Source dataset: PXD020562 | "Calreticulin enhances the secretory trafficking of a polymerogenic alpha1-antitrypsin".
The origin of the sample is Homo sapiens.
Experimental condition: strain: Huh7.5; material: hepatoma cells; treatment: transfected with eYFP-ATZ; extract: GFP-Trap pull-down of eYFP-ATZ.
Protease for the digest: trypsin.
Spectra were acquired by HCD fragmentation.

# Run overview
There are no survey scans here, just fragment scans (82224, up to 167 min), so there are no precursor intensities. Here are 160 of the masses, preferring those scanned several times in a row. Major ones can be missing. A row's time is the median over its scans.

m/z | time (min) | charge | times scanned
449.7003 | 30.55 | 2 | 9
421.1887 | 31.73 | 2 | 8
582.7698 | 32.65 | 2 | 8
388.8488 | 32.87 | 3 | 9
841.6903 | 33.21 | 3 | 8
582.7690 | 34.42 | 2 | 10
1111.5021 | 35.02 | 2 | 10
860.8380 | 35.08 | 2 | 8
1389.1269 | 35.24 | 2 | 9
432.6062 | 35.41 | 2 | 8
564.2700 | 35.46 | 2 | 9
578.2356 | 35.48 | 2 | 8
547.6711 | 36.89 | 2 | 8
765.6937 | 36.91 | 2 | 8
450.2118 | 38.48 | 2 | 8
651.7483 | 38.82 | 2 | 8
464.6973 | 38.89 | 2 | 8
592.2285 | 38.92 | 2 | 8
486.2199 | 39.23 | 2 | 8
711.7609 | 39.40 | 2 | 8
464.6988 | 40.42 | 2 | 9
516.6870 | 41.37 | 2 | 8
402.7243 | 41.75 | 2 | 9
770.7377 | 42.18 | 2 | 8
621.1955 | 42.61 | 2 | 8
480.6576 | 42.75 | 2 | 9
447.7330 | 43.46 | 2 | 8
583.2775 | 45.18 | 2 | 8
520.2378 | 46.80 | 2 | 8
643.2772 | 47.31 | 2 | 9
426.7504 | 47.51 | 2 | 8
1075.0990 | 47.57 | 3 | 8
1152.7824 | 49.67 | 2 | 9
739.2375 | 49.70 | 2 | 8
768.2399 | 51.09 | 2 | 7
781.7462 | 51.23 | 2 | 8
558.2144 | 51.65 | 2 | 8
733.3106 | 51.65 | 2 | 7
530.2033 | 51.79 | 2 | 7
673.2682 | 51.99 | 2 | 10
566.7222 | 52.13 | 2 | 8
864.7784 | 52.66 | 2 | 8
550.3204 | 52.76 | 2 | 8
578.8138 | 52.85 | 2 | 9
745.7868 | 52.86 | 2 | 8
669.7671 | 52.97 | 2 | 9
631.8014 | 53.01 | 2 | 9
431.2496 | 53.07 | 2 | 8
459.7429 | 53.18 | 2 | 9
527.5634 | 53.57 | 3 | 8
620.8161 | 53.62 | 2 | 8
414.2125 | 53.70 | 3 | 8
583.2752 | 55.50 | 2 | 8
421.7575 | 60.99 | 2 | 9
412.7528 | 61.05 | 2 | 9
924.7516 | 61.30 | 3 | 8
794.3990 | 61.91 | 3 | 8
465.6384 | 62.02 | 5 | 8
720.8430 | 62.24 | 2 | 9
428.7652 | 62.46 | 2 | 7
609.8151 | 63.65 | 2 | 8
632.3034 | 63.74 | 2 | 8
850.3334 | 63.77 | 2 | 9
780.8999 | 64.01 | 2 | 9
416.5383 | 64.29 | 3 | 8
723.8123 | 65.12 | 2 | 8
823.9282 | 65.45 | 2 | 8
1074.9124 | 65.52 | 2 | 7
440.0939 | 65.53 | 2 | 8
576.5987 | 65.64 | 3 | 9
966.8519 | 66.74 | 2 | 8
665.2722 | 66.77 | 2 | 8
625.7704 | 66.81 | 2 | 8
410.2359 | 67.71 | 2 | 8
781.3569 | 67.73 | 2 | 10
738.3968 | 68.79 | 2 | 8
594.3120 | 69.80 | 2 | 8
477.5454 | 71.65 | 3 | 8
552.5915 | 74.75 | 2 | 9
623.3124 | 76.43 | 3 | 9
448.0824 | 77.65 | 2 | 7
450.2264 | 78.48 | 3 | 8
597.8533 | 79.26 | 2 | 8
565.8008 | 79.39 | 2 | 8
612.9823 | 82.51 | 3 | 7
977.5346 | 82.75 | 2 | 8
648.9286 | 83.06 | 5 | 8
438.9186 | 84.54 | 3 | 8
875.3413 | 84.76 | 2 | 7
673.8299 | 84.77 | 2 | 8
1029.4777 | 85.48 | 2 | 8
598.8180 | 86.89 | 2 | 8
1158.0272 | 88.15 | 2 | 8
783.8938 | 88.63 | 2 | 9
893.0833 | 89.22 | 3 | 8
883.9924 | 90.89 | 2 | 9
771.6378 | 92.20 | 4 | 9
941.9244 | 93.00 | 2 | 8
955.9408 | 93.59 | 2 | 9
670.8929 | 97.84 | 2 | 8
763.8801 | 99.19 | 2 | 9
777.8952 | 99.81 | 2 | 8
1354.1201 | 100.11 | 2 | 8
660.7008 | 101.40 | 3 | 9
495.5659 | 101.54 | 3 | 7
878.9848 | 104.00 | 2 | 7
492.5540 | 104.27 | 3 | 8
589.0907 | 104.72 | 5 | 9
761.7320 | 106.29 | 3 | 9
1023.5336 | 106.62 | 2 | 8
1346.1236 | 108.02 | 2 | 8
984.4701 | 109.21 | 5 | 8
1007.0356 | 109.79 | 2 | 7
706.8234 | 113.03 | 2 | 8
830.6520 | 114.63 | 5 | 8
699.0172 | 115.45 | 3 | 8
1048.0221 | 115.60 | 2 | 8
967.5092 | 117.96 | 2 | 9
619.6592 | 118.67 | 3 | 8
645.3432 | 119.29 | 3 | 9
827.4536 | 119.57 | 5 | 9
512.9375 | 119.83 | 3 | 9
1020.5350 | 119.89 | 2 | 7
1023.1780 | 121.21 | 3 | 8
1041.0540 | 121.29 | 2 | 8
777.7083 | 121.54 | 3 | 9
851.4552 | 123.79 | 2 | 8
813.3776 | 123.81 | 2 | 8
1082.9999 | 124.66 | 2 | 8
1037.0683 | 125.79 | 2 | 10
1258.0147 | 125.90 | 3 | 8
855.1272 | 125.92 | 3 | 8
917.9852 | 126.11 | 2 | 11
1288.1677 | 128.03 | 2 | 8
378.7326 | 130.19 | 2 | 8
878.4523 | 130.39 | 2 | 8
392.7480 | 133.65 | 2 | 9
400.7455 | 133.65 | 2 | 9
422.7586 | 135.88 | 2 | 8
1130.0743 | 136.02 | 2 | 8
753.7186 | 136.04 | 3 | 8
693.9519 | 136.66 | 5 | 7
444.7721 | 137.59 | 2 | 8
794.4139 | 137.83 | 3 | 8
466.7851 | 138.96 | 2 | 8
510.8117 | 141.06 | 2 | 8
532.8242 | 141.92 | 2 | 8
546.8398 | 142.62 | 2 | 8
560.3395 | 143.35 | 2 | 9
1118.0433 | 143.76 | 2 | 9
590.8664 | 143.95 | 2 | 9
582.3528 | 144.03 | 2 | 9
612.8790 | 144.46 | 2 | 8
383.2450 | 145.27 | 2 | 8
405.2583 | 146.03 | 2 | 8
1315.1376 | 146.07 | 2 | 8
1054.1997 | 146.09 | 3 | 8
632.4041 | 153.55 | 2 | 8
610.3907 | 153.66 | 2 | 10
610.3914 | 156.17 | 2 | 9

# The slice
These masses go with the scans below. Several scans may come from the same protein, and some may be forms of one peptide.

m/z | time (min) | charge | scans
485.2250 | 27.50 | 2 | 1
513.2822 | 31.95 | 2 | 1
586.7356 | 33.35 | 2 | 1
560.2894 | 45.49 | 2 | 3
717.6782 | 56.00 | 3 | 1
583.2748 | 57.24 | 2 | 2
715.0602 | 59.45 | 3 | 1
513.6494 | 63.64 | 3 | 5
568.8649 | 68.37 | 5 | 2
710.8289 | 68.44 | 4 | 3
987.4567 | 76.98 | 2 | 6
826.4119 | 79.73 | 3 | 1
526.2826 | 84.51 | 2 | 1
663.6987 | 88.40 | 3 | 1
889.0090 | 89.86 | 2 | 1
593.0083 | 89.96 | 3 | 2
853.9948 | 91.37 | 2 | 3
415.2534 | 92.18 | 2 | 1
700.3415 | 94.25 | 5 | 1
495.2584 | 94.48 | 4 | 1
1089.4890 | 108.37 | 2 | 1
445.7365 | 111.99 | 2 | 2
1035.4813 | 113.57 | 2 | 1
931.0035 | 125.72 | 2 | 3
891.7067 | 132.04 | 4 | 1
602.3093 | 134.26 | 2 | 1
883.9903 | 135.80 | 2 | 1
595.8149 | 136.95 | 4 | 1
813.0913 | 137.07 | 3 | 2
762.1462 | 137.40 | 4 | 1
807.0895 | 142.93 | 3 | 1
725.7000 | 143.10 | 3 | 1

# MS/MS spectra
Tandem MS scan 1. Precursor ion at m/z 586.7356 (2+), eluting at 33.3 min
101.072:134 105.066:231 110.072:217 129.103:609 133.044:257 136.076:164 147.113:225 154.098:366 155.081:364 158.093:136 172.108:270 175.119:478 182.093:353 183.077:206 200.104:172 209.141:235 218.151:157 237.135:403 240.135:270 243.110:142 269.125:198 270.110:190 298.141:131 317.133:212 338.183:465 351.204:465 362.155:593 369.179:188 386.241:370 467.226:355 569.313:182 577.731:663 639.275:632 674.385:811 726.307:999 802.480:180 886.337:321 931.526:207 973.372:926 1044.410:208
Sequence: QASC(+57.02)SGDEYR
Match confidence: almost certain, 99%
Other possibilities: none close
Protein: Phosphoacetylglucosamine mutase (PGM3, O95394)
What each peak is:
  101.072 a1
  133.044 imm(C(cam))
  136.076 imm(Y)
  158.093 y1-17
  172.108 a2
  175.119 y1
  182.093 b2-18
  183.077 b2-17
  200.104 b2
  269.125 b3-18
  270.110 b3-17
  338.183 y2
  467.226 y3
  577.731 precursor-18^2
  639.275 y5
  726.307 y6
  886.337 y7
  973.372 y8
  1044.410 y9

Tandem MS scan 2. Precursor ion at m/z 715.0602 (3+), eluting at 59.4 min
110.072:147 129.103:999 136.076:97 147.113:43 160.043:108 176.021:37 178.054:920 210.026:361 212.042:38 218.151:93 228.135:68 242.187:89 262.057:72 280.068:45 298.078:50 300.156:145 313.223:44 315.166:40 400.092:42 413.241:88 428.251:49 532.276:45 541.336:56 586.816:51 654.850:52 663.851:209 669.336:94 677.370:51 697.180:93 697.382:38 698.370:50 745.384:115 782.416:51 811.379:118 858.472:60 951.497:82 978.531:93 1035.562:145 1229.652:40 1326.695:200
Sequence: IKADIIYPGHGPVIHNAEAK
Match confidence: almost certain, 99%
Other possibilities: none close
Protein: Endoribonuclease LACTB2 (LACTB2, Q53H82)
What each peak is:
  110.072 imm(H)
  129.103 y1-18
  136.076 imm(Y)
  147.113 y1
  218.151 y2
  242.187 b2
  300.156 int(ADI)
  313.223 b3
  315.166 int(KAD)
  413.241 int(ADII)
  428.251 b4
  532.276 y5
  541.336 b5
  586.816 y11^2
  654.850 y13-18^2
  663.851 y13^2
  669.336 y6
  677.370 y19^3
  745.384 y14^2
  782.416 y7
  858.472 y16^2
  951.497 y18^2
  978.531 y9
  1035.562 y10
  1229.652 y12
  1326.695 y13

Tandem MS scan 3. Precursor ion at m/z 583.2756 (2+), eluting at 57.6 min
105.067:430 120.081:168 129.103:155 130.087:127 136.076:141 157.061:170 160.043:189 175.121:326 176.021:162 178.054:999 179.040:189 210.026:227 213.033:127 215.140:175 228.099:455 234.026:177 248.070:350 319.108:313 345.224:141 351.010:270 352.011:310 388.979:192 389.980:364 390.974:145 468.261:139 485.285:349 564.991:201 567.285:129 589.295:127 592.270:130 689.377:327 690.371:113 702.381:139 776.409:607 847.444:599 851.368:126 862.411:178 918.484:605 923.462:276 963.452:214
Sequence: TTTC(+57.02)LEDGIR
Match confidence: highly likely, 90%
Other possibilities: none close
Protein: HEAT repeat-containing protein 5A (HEATR5A, Q86XA9)
What each peak is:
  175.121 y1
  345.224 y3
  589.295 y5
  702.381 y6
  862.411 y7
  963.452 y8

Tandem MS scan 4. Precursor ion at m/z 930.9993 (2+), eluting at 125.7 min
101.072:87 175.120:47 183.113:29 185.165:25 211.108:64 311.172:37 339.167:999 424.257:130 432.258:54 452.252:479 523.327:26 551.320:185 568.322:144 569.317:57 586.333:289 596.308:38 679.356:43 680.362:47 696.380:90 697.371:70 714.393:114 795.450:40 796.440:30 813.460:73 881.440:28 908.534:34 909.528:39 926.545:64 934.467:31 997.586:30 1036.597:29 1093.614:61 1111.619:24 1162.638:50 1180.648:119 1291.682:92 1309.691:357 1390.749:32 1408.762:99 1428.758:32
Sequence: (-17.03)-QVQLEKTELKMDFLR
Match confidence: highly likely, 90%
Other possibilities: none close
Protein: Dachshund homolog 1 (DACH1, Q9UI36)
What each peak is:
  101.072 imm(Q)
  175.120 y1
  183.113 a2
  211.108 b2
  311.172 a3
  339.167 b3
  424.257 a4
  452.252 b4
  696.380 y11-18^2

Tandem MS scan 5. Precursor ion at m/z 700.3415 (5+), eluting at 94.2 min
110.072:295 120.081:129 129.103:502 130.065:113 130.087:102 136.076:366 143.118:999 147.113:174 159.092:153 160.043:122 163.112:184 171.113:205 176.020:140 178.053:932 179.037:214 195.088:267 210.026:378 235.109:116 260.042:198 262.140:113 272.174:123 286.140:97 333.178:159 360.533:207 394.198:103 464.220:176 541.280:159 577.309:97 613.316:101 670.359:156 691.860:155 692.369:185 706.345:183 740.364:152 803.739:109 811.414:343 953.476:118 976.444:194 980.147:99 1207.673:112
Sequence: GIDFKEDGNILGHKLEYNYNSHNVYIMADK
Match confidence: highly likely, 90%
Other possibilities: none close
Protein: Green fluorescent protein (GFP, P42212, Aequorea victoria)
What each peak is:
  110.072 imm(H)
  120.081 imm(F)
  129.103 y1-18
  130.087 y1-17
  136.076 imm(Y)
  143.118 a2
  147.113 y1
  171.113 b2
  262.140 y2
  286.140 b3
  333.178 y3
  464.220 y4
  577.309 y5
  740.364 y6
  803.739 y20^3
  953.476 y8
  976.444 b9

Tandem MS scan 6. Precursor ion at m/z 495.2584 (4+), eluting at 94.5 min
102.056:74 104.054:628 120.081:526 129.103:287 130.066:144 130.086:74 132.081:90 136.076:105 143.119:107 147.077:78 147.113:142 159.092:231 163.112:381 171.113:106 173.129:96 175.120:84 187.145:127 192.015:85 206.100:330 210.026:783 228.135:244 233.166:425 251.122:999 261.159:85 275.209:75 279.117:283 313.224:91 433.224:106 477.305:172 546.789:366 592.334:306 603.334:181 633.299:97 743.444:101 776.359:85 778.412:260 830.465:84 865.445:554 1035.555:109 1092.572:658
Sequence: no peptide assigned
Part of the spectrum fits: MFIGGLSWDTTKK [z=3] - y1 147.113, y2 275.209, b2 279.117, y4 477.305, y5 592.334, y6 778.412, y7 865.445, y10 1092.572

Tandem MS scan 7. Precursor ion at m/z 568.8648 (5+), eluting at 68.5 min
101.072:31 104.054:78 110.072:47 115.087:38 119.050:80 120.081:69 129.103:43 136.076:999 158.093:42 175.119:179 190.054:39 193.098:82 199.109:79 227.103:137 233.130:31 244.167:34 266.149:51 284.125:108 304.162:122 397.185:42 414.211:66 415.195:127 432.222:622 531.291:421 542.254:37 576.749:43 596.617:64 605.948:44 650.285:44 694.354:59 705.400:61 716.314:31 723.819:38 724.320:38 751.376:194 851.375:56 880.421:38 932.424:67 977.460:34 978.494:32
Sequence: YPDHMKQHDFFKSAMPEGYVQER
Match confidence: almost certain, 99%
Other possibilities: none close
Protein: Green fluorescent protein (GFP, P42212, Aequorea victoria)
What each peak is:
  101.072 imm(Q)
  104.054 imm(M)
  110.072 imm(H)
  120.081 imm(F)
  136.076 imm(Y)
  158.093 y1-17
  175.119 y1
  199.109 int(PE-28)
  227.103 int(PE)
  233.130 a2
  266.149 y4^2
  284.125 int(PEG)
  304.162 y2
  414.211 y3-18
  415.195 y3-17
  432.222 y3
  531.291 y4
  576.749 b9^2
  650.285 b10^2
  694.354 y5
  723.819 b11^2
  724.320 b11^2 iso1
  751.376 y6
  880.421 y7
  932.424 b15^2

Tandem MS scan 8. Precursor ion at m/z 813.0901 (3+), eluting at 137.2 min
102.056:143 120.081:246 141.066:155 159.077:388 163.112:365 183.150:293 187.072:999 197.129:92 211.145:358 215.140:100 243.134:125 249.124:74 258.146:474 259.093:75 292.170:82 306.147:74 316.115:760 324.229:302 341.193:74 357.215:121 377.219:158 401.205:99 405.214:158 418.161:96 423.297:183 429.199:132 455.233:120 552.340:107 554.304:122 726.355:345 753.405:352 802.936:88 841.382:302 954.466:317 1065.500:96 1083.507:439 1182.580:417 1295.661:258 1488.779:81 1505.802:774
Sequence: GEELFTGVVPILVELDGDVNGHK
Match confidence: almost certain, 99%
Other possibilities: none close
Protein: Green fluorescent protein (GFP, P42212, Aequorea victoria)
What each peak is:
  102.056 imm(E)
  120.081 imm(F)
  159.077 a2
  183.150 int(PI-28)
  187.072 b2
  197.129 int(VP)
  211.145 int(PI)
  215.140 int(EL-28)
  243.134 int(EL)
  249.124 int(FT)
  258.146 int(TGV)
  259.093 int(EE)
  306.147 int(FTG)
  316.115 b3
  324.229 int(PIL)
  341.193 y3
  357.215 int(TGVV)
  401.205 a4
  405.214 int(FTGV)
  423.297 int(VPIL)
  429.199 b4
  455.233 y4
  552.340 int(PILVE)
  554.304 y5
  726.355 y7
  753.405 y14^2
  802.936 y15^2
  841.382 y8
  954.466 y9
  1065.500 y10-18
  1083.507 y10
  1182.580 y11
  1295.661 y12
  1488.779 y14-17
  1505.802 y14

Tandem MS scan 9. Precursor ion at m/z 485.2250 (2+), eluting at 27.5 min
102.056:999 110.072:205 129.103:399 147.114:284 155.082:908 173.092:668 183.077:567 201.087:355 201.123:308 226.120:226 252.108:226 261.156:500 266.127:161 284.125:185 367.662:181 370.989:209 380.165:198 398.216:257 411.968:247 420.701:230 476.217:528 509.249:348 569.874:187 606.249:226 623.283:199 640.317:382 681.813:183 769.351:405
Sequence: EAENQHNK
Match confidence: almost certain, 99%
Other possibilities: none close
Protein: Beta-1,4-glucuronyltransferase 1 (B4GAT1, O43505)
What each peak is:
  102.056 a1
  110.072 imm(H)
  129.103 y1-18
  147.114 y1
  173.092 a2
  183.077 b2-18
  201.087 b2
  252.108 int(HN)
  261.156 y2
  266.127 int(QH)
  398.216 y3
  420.701 y7^2
  476.217 precursor-18^2
  509.249 y4-17
  623.283 y5-17
  640.317 y5
  769.351 y6

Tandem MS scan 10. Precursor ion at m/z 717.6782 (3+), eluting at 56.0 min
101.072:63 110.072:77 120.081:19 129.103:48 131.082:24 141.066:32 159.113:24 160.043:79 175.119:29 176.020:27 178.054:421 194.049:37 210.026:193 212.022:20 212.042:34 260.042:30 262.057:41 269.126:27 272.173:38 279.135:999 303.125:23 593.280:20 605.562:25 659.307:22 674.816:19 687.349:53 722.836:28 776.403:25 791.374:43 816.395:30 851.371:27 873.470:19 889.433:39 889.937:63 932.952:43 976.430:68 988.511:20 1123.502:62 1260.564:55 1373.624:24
Sequence: GTQSPVHALHFC(+57.02)EGAQAQGR
Match confidence: almost certain, 99%
Other possibilities: none close
Protein: Guanine nucleotide-binding protein subunit beta-like protein 1 (GNB1L, Q9BYB4)
What each peak is:
  101.072 imm(Q)
  110.072 imm(H)
  120.081 imm(F)
  131.082 a2
  141.066 b2-18
  175.119 y1
  269.126 b3-18
  659.307 b12-18^2
  687.349 y7
  722.836 y13^2
  791.374 y14^2
  816.395 y8
  873.470 b9-18
  889.433 y16^2
  889.937 y16^2 iso1
  932.952 y17^2
  976.430 y9
  1123.502 y10
  1260.564 y11
  1373.624 y12

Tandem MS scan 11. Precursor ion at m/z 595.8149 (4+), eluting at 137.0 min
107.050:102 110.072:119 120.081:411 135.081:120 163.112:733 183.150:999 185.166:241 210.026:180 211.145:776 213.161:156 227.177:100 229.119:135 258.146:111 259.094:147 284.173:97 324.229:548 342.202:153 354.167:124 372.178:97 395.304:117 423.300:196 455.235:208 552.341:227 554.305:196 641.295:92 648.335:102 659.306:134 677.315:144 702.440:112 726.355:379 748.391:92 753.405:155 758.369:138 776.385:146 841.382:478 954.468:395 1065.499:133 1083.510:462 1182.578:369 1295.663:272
Against scan 8, this peptide measures about 57.02 Da lighter. Recurring here: that scan's y5, y7, y8, y9, y10, y11, y12 and y14^2. Shifted by that mass: scan 8's b3 to 259.094 (b2 here), b4 to 372.178 (b3 here), y3 to 284.173 (y2 here).
Sequence: EELFTGVVPILVELDGDVNGHK
Match confidence: almost certain, 99%
Other possibilities: none close
Protein: Green fluorescent protein (GFP, P42212, Aequorea victoria)
What each peak is:
  110.072 imm(H)
  120.081 imm(F)
  183.150 int(PI-28)
  185.166 int(LV-28)
  211.145 int(PI)
  213.161 int(LV)
  227.177 int(IL)
  229.119 int(VE)
  258.146 int(TGV)
  259.094 b2
  284.173 y2
  324.229 int(PIL)
  342.202 int(LVE)
  354.167 b3-18
  372.178 b3
  423.300 int(VPIL)
  455.235 y4
  552.341 int(PILVE)
  554.305 y5
  648.335 y12^2
  659.306 b6-18
  677.315 b6
  726.355 y7
  748.391 a7
  753.405 y14^2
  758.369 b7-18
  776.385 b7
  841.382 y8
  954.468 y9
  1065.499 y10-18
  1083.510 y10
  1182.578 y11
  1295.663 y12

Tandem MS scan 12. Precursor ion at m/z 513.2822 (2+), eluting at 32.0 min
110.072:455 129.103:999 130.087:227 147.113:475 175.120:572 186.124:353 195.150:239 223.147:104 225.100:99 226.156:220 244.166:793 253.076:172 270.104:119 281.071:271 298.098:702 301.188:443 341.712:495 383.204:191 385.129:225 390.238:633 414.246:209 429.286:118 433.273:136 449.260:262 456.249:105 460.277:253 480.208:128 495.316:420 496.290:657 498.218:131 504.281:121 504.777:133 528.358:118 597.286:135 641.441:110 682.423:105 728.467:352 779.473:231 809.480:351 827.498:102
Sequence: C(+57.02)HSLVGKPK
Match confidence: almost certain, 99%
Other possibilities: none close
Protein: Caspase-6 (CASP6, P55212)
What each peak is:
  110.072 imm(H)
  129.103 y1-18
  130.087 y1-17
  147.113 y1
  226.156 y2-18
  244.166 y2
  270.104 a2
  298.098 b2
  385.129 b3
  429.286 y4
  433.273 y8^2
  480.208 b4-18
  498.218 b4
  504.281 precursor-18^2
  504.777 precursor-17^2
  528.358 y5
  597.286 b5
  641.441 y6
  728.467 y7

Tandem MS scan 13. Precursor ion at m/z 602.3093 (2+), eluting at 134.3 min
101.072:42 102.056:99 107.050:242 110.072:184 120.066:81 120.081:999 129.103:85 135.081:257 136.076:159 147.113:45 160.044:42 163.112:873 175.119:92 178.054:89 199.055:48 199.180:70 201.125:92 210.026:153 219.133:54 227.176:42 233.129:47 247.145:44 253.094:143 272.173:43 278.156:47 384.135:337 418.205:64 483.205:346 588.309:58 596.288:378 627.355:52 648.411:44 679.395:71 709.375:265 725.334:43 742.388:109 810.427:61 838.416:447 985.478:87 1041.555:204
Sequence: DHMVLLEFVT
Match confidence: almost certain, 99%
Other possibilities: none close
Protein: Green fluorescent protein (GFP, P42212, Aequorea victoria)
What each peak is:
  102.056 y1-18
  110.072 imm(H)
  120.066 y1
  120.081 imm(F)
  199.180 int(LL-28)
  201.125 y2-18
  219.133 y2
  227.176 int(LL)
  247.145 int(FV)
  253.094 b2
  384.135 b3
  483.205 b4
  596.288 b5
  709.375 b6
  838.416 b7
  985.478 b8

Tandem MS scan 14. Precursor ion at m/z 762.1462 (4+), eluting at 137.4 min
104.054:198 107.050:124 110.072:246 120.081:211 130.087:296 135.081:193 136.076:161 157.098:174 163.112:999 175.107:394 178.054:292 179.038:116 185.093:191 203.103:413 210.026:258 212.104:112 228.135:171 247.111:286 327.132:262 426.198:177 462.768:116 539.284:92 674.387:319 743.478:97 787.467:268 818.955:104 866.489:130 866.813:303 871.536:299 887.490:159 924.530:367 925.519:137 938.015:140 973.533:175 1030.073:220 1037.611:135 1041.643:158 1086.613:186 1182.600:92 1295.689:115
Sequence: TTMDPNDVILATHASVDNLLHLSGLLER
Match confidence: highly likely, 90%
Other possibilities: none close
Protein: Beta-1,4-glucuronyltransferase 1 (B4GAT1, O43505)
What each peak is:
  104.054 imm(M)
  110.072 imm(H)
  175.107 a2
  185.093 b2-18
  203.103 b2
  212.104 int(PN)
  228.135 int(NL)
  327.132 int(DPN)
  426.198 int(PNDV)
  462.768 y8^2
  539.284 int(PNDVI)
  674.387 y6
  787.467 y7
  818.955 y15^2
  866.489 y24^3
  887.490 y16^2
  924.530 y8
  938.015 y17^2
  973.533 y18^2
  1030.073 y19^2
  1037.611 y9
  1086.613 y20^2

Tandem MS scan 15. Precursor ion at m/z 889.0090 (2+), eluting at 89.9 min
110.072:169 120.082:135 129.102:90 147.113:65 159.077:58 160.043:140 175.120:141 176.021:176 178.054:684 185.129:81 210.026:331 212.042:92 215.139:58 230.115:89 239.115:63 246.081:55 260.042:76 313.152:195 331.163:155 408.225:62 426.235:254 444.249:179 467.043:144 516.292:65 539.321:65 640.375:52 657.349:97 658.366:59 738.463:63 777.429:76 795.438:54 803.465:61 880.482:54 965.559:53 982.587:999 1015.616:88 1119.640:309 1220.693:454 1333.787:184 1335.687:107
Sequence: SAATLITHPFHVITLR
Match confidence: almost certain, 99%
Other possibilities: none close
Protein: Mitochondrial carrier homolog 2 (MTCH2, Q9Y6C9)
What each peak is:
  110.072 imm(H)
  120.082 imm(F)
  159.077 b2
  175.120 y1
  215.139 int(TL)
  230.115 b3
  239.115 int(TH)
  313.152 b4-18
  331.163 b4
  426.235 b5-18
  444.249 b5
  539.321 b6-18
  640.375 b7-18
  738.463 y6
  777.429 b8-18
  795.438 b8
  965.559 y8-17
  982.587 y8
  1119.640 y9
  1220.693 y10
  1333.787 y11

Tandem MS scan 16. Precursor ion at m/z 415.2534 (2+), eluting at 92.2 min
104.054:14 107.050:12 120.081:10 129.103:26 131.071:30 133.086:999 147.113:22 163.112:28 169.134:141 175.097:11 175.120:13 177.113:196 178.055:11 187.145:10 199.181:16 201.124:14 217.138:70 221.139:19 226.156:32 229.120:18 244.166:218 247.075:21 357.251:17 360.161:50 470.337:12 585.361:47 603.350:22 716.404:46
Sequence: IMAAAKPK
Match confidence: almost certain, 98%
Other possibilities: none close
Protein: G-protein coupled receptor 39 (GPR39, O43194)
What each peak is:
  104.054 imm(M)
  129.103 y1-18
  147.113 y1
  217.138 a2
  226.156 y2-18
  244.166 y2
  585.361 y6
  716.404 y7

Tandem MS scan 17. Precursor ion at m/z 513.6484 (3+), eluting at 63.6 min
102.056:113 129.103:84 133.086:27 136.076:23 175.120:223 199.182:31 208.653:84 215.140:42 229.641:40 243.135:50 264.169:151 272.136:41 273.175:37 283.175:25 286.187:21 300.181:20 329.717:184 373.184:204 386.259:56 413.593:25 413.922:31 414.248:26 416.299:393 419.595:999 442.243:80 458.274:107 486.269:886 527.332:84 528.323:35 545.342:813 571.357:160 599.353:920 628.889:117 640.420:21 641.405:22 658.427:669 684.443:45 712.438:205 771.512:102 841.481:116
Sequence: unassigned

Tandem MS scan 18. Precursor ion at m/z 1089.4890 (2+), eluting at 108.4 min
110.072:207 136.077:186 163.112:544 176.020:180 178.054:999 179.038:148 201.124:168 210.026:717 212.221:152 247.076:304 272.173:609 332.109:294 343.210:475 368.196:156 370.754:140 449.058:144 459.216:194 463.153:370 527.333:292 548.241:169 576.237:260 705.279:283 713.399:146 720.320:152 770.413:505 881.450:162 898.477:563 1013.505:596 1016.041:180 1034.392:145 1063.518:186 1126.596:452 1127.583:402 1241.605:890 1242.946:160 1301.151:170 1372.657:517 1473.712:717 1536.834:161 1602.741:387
Sequence: MDTDLETMDLDQGGEALAPR
Match confidence: almost certain, 99%
Other possibilities: none close
Protein: U5 small nuclear ribonucleoprotein 200 kDa helicase (SNRNP200, O75643)
What each peak is:
  247.076 b2
  272.173 y2
  332.109 int(DTD)
  343.210 y3
  463.153 b4
  527.333 y5
  548.241 a5
  576.237 b5
  705.279 b6
  713.399 y7
  770.413 y8
  881.450 y9-17
  898.477 y9
  1013.505 y10
  1034.392 b9-18
  1126.596 y11
  1241.605 y12
  1372.657 y13
  1473.712 y14
  1602.741 y15

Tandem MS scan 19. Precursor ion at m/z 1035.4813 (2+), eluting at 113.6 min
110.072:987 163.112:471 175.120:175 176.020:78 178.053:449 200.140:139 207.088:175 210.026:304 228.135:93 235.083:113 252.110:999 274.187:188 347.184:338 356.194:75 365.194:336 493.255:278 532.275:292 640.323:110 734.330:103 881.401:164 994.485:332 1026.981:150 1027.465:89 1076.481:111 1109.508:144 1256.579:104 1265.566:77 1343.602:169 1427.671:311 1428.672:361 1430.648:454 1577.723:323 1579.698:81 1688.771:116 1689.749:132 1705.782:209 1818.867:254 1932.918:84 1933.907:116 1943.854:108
Sequence: HNIQFSSFDIFSDEEVR
Match confidence: almost certain, 99%
Other possibilities: none close
Protein: Glutaredoxin-3 (GLRX3, O76003)
What each peak is:
  110.072 imm(H)
  175.120 y1
  200.140 int(NI-28)
  228.135 int(NI)
  235.083 b2-17
  252.110 b2
  274.187 y2
  347.184 b3-18
  356.194 int(NIQ)
  365.194 b3
  493.255 b4
  532.275 y4
  640.323 b5
  734.330 y6
  881.401 y7
  994.485 y8
  1026.981 precursor-17^2
  1076.481 b9
  1109.508 y9
  1256.579 y10
  1343.602 y11
  1430.648 y12
  1577.723 y13
  1688.771 y14-17
  1705.782 y14
  1818.867 y15
  1932.918 y16
  1933.907 y16 iso1

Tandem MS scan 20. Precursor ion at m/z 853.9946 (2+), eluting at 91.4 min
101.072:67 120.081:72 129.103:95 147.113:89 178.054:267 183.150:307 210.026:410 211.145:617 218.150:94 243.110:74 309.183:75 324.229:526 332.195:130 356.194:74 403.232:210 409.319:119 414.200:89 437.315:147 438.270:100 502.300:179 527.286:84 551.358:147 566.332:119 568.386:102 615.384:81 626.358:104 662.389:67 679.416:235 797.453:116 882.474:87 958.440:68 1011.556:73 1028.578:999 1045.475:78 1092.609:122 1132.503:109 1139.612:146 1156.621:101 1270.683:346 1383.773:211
Sequence: LPILNQPSTQIVANAK
Match confidence: almost certain, 99%
Other possibilities: none close
Protein: Perilipin-2 (PLIN2, Q99541)
What each peak is:
  101.072 imm(Q)
  129.103 y1-18
  147.113 y1
  183.150 a2
  211.145 b2
  218.150 y2
  243.110 int(NQ)
  324.229 b3
  332.195 y3
  356.194 int(LNQ)
  403.232 y4
  409.319 a4
  414.200 int(QPST)
  437.315 b4
  438.270 int(PILN)
  502.300 y5
  527.286 int(PSTQI)
  551.358 b5
  566.332 int(PILNQ)
  615.384 y6
  662.389 b6-17
  679.416 b6
  797.453 y15^2
  1011.556 y10-17
  1028.578 y10
  1092.609 b10
  1139.612 y11-17
  1270.683 y12
  1383.773 y13

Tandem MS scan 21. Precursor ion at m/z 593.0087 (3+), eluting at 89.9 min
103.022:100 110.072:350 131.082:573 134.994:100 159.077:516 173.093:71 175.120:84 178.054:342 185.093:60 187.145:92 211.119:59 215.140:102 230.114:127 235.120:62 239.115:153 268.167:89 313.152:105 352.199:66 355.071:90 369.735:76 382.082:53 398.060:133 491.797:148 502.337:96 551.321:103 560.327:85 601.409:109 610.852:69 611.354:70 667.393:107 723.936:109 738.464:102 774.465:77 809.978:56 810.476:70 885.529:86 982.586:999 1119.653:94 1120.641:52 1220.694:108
The same neutral mass as scan 15, at another charge and at about the same time. The peaks in common include that scan's b2, b3, y1, y6, y8, y9 and y10.
Sequence: SAATLITHPFHVITLR
Match confidence: almost certain, 99%
Other possibilities: none close
Protein: Mitochondrial carrier homolog 2 (MTCH2, Q9Y6C9)
What each peak is:
  110.072 imm(H)
  131.082 a2
  159.077 b2
  173.093 int(AT)
  175.120 y1
  187.145 int(TL-28)
  211.119 int(TH-28)
  215.140 int(TL)
  230.114 b3
  235.120 int(HP)
  239.115 int(TH)
  313.152 b4-18
  352.199 int(ITH)
  369.735 y6^2
  491.797 y8^2
  502.337 y4
  551.321 y9-18^2
  560.327 y9^2
  601.409 y5
  610.852 y10^2
  611.354 y10^2 iso1
  667.393 y11^2
  723.936 y12^2
  738.464 y6
  774.465 y13^2
  809.978 y14^2
  810.476 y14^2 iso1
  885.529 y7
  982.586 y8
  1119.653 y9
  1220.694 y10

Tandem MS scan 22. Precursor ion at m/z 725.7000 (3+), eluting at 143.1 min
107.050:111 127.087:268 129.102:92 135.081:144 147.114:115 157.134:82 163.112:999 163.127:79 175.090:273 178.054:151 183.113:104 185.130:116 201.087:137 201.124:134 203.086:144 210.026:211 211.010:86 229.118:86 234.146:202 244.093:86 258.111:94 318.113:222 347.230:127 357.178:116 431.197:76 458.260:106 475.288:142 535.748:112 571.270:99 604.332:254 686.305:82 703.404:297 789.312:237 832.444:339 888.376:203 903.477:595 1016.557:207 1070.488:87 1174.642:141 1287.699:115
Sequence: AMDLDQDVLSALAEVEQLSK
Match confidence: almost certain, 99%
Other possibilities: none close
Protein: Laminin subunit beta-1 (LAMB1, P07942)
What each peak is:
  129.102 y1-18
  147.114 y1
  157.134 int(AL-28)
  175.090 a2
  183.113 int(LS-18)
  185.130 int(AL)
  201.087 int(AE)
  201.124 int(LS)
  203.086 b2
  229.118 int(DL)
  234.146 y2
  244.093 int(DQ)
  258.111 int(EQ)
  318.113 b3
  347.230 y3
  357.178 int(LDQ)
  431.197 b4
  458.260 y4-17
  475.288 y4
  604.332 y5
  703.404 y6
  789.312 b7
  832.444 y7
  888.376 b8
  903.477 y8
  1016.557 y9
  1070.488 b10-18
  1174.642 y11

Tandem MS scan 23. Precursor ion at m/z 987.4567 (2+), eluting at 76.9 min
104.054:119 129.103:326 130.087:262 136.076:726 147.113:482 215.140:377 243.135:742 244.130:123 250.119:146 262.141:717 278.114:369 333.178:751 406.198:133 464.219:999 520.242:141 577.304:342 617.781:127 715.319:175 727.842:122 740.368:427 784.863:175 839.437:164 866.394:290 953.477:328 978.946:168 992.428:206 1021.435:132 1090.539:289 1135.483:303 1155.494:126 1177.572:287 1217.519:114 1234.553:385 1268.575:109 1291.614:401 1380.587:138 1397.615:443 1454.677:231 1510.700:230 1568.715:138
Relative to scan 5, the neutral mass is about 1523.77 Da lighter. The peaks in common include that scan's y1, y2, y3, y4, y5, y6 and y8.
Sequence: LEYNYNSHNVYIMADK
Match confidence: almost certain, 99%
Other possibilities: none close
Protein: Green fluorescent protein (GFP, P42212, Aequorea victoria)
What each peak is:
  104.054 imm(M)
  129.103 y1-18
  130.087 y1-17
  136.076 imm(Y)
  147.113 y1
  215.140 a2
  243.135 b2
  244.130 y2-18
  250.119 int(YN-28)
  262.141 y2
  278.114 int(YN)
  333.178 y3
  406.198 b3
  464.219 y4
  520.242 b4
  577.304 y5
  617.781 b10^2
  727.842 y12^2
  740.368 y6
  784.863 y13^2
  839.437 y7
  866.394 y14^2
  953.477 y8
  978.946 precursor-17^2
  1021.435 b8
  1090.539 y9
  1135.483 b9
  1177.572 y10
  1217.519 b10-17
  1234.553 b10
  1291.614 y11
  1380.587 b11-17
  1397.615 b11
  1454.677 y12
  1510.700 b12
  1568.715 y13

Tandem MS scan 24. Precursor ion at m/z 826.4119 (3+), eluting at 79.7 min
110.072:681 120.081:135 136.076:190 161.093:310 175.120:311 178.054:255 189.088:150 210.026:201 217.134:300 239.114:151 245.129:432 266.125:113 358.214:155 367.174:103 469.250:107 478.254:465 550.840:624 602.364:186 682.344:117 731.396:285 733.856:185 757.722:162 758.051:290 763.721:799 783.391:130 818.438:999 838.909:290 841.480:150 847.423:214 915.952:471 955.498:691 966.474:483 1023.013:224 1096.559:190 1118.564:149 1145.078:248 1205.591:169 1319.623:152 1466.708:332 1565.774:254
Sequence: TSPFLTHQVFNSYHSETNIVR
Match confidence: almost certain, 99%
Other possibilities: none close
Protein: Glycine dehydrogenase (decarboxylating), mitochondrial (GLDC, P23378)
What each peak is:
  110.072 imm(H)
  120.081 imm(F)
  136.076 imm(Y)
  161.093 a2
  175.120 y1
  189.088 b2
  217.134 int(PF-28)
  239.114 int(TH)
  245.129 int(PF)
  266.125 int(HQ)
  358.214 int(PFL)
  367.174 int(THQ)
  469.250 y8-18^2
  478.254 y8^2
  602.364 y5
  733.856 y12^2
  763.721 y19^3
  783.391 y13^2
  818.438 y7
  838.909 y14-17^2
  847.423 y14^2
  915.952 y15^2
  955.498 y8
  966.474 y16^2
  1023.013 y17^2
  1096.559 y18^2
  1118.564 y9
  1145.078 y19^2
  1205.591 y10
  1466.708 y12
  1565.774 y13

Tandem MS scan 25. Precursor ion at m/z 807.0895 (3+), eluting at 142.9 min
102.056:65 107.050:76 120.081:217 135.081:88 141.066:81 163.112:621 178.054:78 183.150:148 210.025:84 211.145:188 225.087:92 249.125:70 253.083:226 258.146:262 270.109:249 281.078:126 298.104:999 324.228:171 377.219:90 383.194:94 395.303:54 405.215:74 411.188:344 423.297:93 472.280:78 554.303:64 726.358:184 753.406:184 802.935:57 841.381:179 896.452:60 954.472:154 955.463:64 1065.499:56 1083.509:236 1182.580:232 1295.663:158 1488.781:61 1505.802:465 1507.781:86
Sequence: GEE(-18.01)LFTGVVPILVELDGDVNGHK
Match confidence: about even, 45%
Other possibilities: GE(-18.01)ELFTGVVPILVELDGDVNGHK, about even, 45%
Protein: Green fluorescent protein (GFP, P42212, Aequorea victoria)
What each peak is for the leading candidate:
  102.056 imm(E)
  120.081 imm(F)
  183.150 int(PI-28)
  211.145 int(PI)
  249.125 int(FT)
  258.146 int(TGV)
  270.109 a3
  298.104 b3
  324.228 int(PIL)
  383.194 a4
  405.215 int(FTGV)
  411.188 b4
  423.297 int(VPIL)
  554.303 y5
  726.358 y7
  753.406 y14^2
  802.935 y15^2
  841.381 y8
  896.452 b9-18
  954.472 y9
  1065.499 y10-18
  1083.509 y10
  1182.580 y11
  1295.663 y12
  1488.781 y14-17
  1505.802 y14

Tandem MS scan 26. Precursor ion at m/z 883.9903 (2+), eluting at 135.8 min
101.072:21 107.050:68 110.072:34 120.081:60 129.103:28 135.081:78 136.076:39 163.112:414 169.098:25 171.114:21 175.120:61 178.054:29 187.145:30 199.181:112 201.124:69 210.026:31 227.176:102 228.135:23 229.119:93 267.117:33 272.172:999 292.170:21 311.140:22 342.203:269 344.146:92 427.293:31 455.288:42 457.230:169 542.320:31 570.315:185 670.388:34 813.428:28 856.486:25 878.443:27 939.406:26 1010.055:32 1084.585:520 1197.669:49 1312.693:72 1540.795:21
Sequence: ILDIDIPMSVGIIDPR
Match confidence: almost certain, 99%
Other possibilities: none close
Protein: Alpha-globin transcription factor CP2 (TFCP2, Q12800)
What each peak is:
  171.114 int(GI)
  175.120 y1
  199.181 a2
  201.124 int(LD-28)
  227.176 b2
  229.119 int(LD)
  272.172 y2
  342.203 b3
  344.146 int(DID)
  427.293 a4
  455.288 b4
  457.230 int(LDID)
  542.320 a5
  570.315 b5
  670.388 y6
  856.486 y8
  1084.585 y10
  1197.669 y11
  1312.693 y12
  1540.795 y14

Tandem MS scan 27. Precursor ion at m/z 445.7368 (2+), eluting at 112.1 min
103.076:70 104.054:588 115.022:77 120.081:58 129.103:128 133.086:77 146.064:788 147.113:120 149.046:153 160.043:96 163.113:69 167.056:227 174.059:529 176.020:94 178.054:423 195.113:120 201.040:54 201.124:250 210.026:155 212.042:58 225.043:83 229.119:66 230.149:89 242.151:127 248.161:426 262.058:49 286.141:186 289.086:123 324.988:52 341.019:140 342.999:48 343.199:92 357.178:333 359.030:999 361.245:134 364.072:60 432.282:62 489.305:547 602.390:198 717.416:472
Sequence: (+42.01)-MDLGAITK
Match confidence: almost certain, 99%
Other possibilities: none close
Protein: Phosphoacetylglucosamine mutase (PGM3, O95394)
What each peak is:
  104.054 imm(M)
  129.103 y1-18
  146.064 a1
  147.113 y1
  174.059 b1
  201.124 int(DL-28)
  229.119 int(DL)
  230.149 y2-18
  242.151 int(LGA)
  248.161 y2
  286.141 int(DLG)
  289.086 b2
  343.199 int(GAIT)
  357.178 int(DLGA)
  361.245 y3
  432.282 y4
  489.305 y5
  602.390 y6
  717.416 y7

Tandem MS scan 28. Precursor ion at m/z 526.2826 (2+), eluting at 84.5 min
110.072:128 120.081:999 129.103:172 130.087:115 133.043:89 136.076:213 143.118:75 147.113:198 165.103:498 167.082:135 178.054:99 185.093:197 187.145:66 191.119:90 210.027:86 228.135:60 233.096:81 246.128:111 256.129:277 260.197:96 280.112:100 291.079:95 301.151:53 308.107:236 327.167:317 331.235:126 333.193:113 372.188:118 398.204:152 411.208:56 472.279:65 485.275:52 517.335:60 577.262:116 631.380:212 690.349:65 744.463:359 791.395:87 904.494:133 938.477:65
Sequence: FC(+57.02)INSVALK
Match confidence: almost certain, 99%
Other possibilities: none close
Protein: Methionine-R-sulfoxide reductase B2, mitochondrial (MSRB2, Q9Y3D2)
What each peak is:
  120.081 imm(F)
  129.103 y1-18
  130.087 y1-17
  133.043 imm(C(cam))
  147.113 y1
  228.135 int(IN)
  260.197 y2
  280.112 a2
  301.151 int(NSV)
  308.107 b2
  331.235 y3
  372.188 int(NSVA)
  517.335 y5
  631.380 y6
  744.463 y7
  904.494 y8

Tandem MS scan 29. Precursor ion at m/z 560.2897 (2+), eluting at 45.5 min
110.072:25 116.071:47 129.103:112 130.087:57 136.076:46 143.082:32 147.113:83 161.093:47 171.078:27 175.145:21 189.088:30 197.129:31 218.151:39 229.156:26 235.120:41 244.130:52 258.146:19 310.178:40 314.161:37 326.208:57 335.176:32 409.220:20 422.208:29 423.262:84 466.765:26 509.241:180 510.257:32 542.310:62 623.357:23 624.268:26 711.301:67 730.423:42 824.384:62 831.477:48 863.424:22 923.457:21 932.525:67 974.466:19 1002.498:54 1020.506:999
Sequence: VPITSC(+57.02)SVEK
Match confidence: about even, 40%
Other possibilities: none close
Protein: Titin (TTN, Q8WZ42), if the peptide is right
What each peak is:
  129.103 y1-18
  130.087 y1-17
  147.113 y1
  161.093 int(TS-28)
  171.078 int(TS-18)
  189.088 int(TS)
  197.129 b2
  258.146 y2-18
  923.457 y8
  1002.498 y9-18
  1020.506 y9

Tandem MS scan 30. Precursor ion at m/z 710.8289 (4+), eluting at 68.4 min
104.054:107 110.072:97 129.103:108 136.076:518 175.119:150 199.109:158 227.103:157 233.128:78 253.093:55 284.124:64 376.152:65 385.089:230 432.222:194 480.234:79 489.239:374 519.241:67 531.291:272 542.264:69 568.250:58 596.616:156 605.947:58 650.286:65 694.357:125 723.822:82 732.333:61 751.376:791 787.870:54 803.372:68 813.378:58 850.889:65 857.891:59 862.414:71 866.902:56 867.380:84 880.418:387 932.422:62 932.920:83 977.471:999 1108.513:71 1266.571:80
Same neutral mass as scan 7, at another charge and at about the same time. Shared peaks include that scan's b11^2, b15^2, y1, y3, y4, y5, y6 and y7.
Sequence: YPDHMKQHDFFKSAMPEGYVQER
Match confidence: almost certain, 99%
Other possibilities: none close
Protein: Green fluorescent protein (GFP, P42212, Aequorea victoria)
What each peak is:
  104.054 imm(M)
  110.072 imm(H)
  136.076 imm(Y)
  175.119 y1
  199.109 int(PE-28)
  227.103 int(PE)
  233.128 a2
  253.093 int(DH)
  284.124 int(PEG)
  376.152 b3
  432.222 y3
  480.234 y8-18^2
  489.239 y8^2
  519.241 b8^2
  531.291 y4
  650.286 b10^2
  694.357 y5
  723.822 b11^2
  751.376 y6
  787.870 b12^2
  857.891 b14-18^2
  862.414 y7-18
  866.902 b14^2
  880.418 y7
  932.422 b15^2
  932.920 b15^2 iso1
  977.471 y8
  1108.513 y9
  1266.571 y11

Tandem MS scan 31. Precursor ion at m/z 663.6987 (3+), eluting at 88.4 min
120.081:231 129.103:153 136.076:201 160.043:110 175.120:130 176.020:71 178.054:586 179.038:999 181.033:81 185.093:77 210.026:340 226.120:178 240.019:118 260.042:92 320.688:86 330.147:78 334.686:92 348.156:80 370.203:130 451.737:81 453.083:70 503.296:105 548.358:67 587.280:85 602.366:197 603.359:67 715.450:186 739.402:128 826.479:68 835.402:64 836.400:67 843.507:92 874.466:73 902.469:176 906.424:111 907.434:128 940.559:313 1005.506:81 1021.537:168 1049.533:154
Sequence: FRHNIAYFPQIVSVAAR
Match confidence: almost certain, 99%
Other possibilities: none close
Protein: Isochorismatase domain-containing protein 2 (ISOC2, Q96AB3)
What each peak is:
  120.081 imm(F)
  136.076 imm(Y)
  175.120 y1
  334.686 b5^2
  370.203 b6^2
  451.737 b7^2
  503.296 y5
  602.366 y6
  715.450 y7
  739.402 b6
  826.479 y8-17
  843.507 y8
  874.466 a7
  902.469 b7
  940.559 y9
  1021.537 a8
  1049.533 b8

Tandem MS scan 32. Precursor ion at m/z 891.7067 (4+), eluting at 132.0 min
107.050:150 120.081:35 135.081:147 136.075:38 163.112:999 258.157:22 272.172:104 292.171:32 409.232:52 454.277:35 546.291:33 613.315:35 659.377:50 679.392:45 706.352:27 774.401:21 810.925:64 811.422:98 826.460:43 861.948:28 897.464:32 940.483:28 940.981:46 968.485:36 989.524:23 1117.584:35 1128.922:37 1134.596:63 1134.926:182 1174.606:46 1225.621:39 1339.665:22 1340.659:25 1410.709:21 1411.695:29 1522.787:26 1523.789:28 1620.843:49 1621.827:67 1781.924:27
Sequence: TM(+15.99)QPLAVLAFHSAAVQC(+57.02)VAFTADGLLAAGSKDQR with an M+3 precursor
Match confidence: less likely, 35%
Other possibilities: none close
Protein: Guanine nucleotide-binding protein subunit beta-like protein 1 (GNB1L, Q9BYB4), if the peptide is right
What each peak is:
  120.081 imm(F)
  546.291 y4
  613.315 b11^2
  968.485 y28^3
  1225.621 b11

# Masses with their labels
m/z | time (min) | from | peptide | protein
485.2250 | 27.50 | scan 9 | EAENQHNK | B4GAT1
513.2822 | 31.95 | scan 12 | C(+57.02)HSLVGKPK | CASP6
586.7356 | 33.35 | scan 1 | QASC(+57.02)SGDEYR | PGM3
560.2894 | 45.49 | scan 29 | VPITSC(+57.02)SVEK (only a guess) | TTN, if the peptide is right
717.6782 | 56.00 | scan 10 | GTQSPVHALHFC(+57.02)EGAQAQGR | GNB1L
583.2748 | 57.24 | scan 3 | TTTC(+57.02)LEDGIR | HEATR5A
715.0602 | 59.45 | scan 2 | IKADIIYPGHGPVIHNAEAK | LACTB2
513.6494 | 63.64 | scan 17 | unknown | -
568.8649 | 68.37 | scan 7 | YPDHMKQHDFFKSAMPEGYVQER | GFP
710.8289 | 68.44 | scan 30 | YPDHMKQHDFFKSAMPEGYVQER | GFP
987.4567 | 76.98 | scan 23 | LEYNYNSHNVYIMADK | GFP
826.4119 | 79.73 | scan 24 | TSPFLTHQVFNSYHSETNIVR | GLDC
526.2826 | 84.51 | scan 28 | FC(+57.02)INSVALK | MSRB2
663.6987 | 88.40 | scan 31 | FRHNIAYFPQIVSVAAR | ISOC2
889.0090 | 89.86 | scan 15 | SAATLITHPFHVITLR | MTCH2
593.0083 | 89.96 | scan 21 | SAATLITHPFHVITLR | MTCH2
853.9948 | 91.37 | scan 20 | LPILNQPSTQIVANAK | PLIN2
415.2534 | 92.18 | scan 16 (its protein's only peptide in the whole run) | IMAAAKPK | GPR39 (rests on one peptide)
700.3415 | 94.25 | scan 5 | GIDFKEDGNILGHKLEYNYNSHNVYIMADK | GFP
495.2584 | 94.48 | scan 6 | unknown | -
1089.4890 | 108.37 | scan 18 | MDTDLETMDLDQGGEALAPR | SNRNP200
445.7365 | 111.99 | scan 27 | (+42.01)-MDLGAITK | PGM3
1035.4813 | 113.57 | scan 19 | HNIQFSSFDIFSDEEVR | GLRX3
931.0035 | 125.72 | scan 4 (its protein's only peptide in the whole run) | (-17.03)-QVQLEKTELKMDFLR | DACH1 (rests on one peptide)
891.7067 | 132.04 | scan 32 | TM(+15.99)QPLAVLAFHSAAVQC(+57.02)VAFTADGLLAAGSKDQR with an M+3 precursor (only a guess) | GNB1L, if the peptide is right
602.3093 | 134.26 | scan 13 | DHMVLLEFVT | GFP
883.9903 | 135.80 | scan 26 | ILDIDIPMSVGIIDPR | TFCP2
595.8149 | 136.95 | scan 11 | EELFTGVVPILVELDGDVNGHK | GFP
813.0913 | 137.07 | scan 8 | GEELFTGVVPILVELDGDVNGHK | GFP
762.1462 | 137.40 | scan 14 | TTMDPNDVILATHASVDNLLHLSGLLER | B4GAT1
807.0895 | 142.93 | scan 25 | GEE(-18.01)LFTGVVPILVELDGDVNGHK (site uncertain) | GFP
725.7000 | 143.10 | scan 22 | AMDLDQDVLSALAEVEQLSK | LAMB1

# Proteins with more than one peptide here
- Scans 1 and 27: 2 peptides of Phosphoacetylglucosamine mutase (PGM3, O95394). These scans cover residues 1-8 and 197-206 of its 542 residues.
- Scans 5, 7, 8, 11, 13, 23, 25 and 30: 6 peptides of Green fluorescent protein (GFP, P42212, Aequorea victoria). These scans cover residues 4-26, 74-96, 127-156 and 216-225 of its 238 residues.
- Scans 9 and 14: 2 peptides of Beta-1,4-glucuronyltransferase 1 (B4GAT1, O43505). These scans cover residues 88-115 and 387-394 of its 415 residues.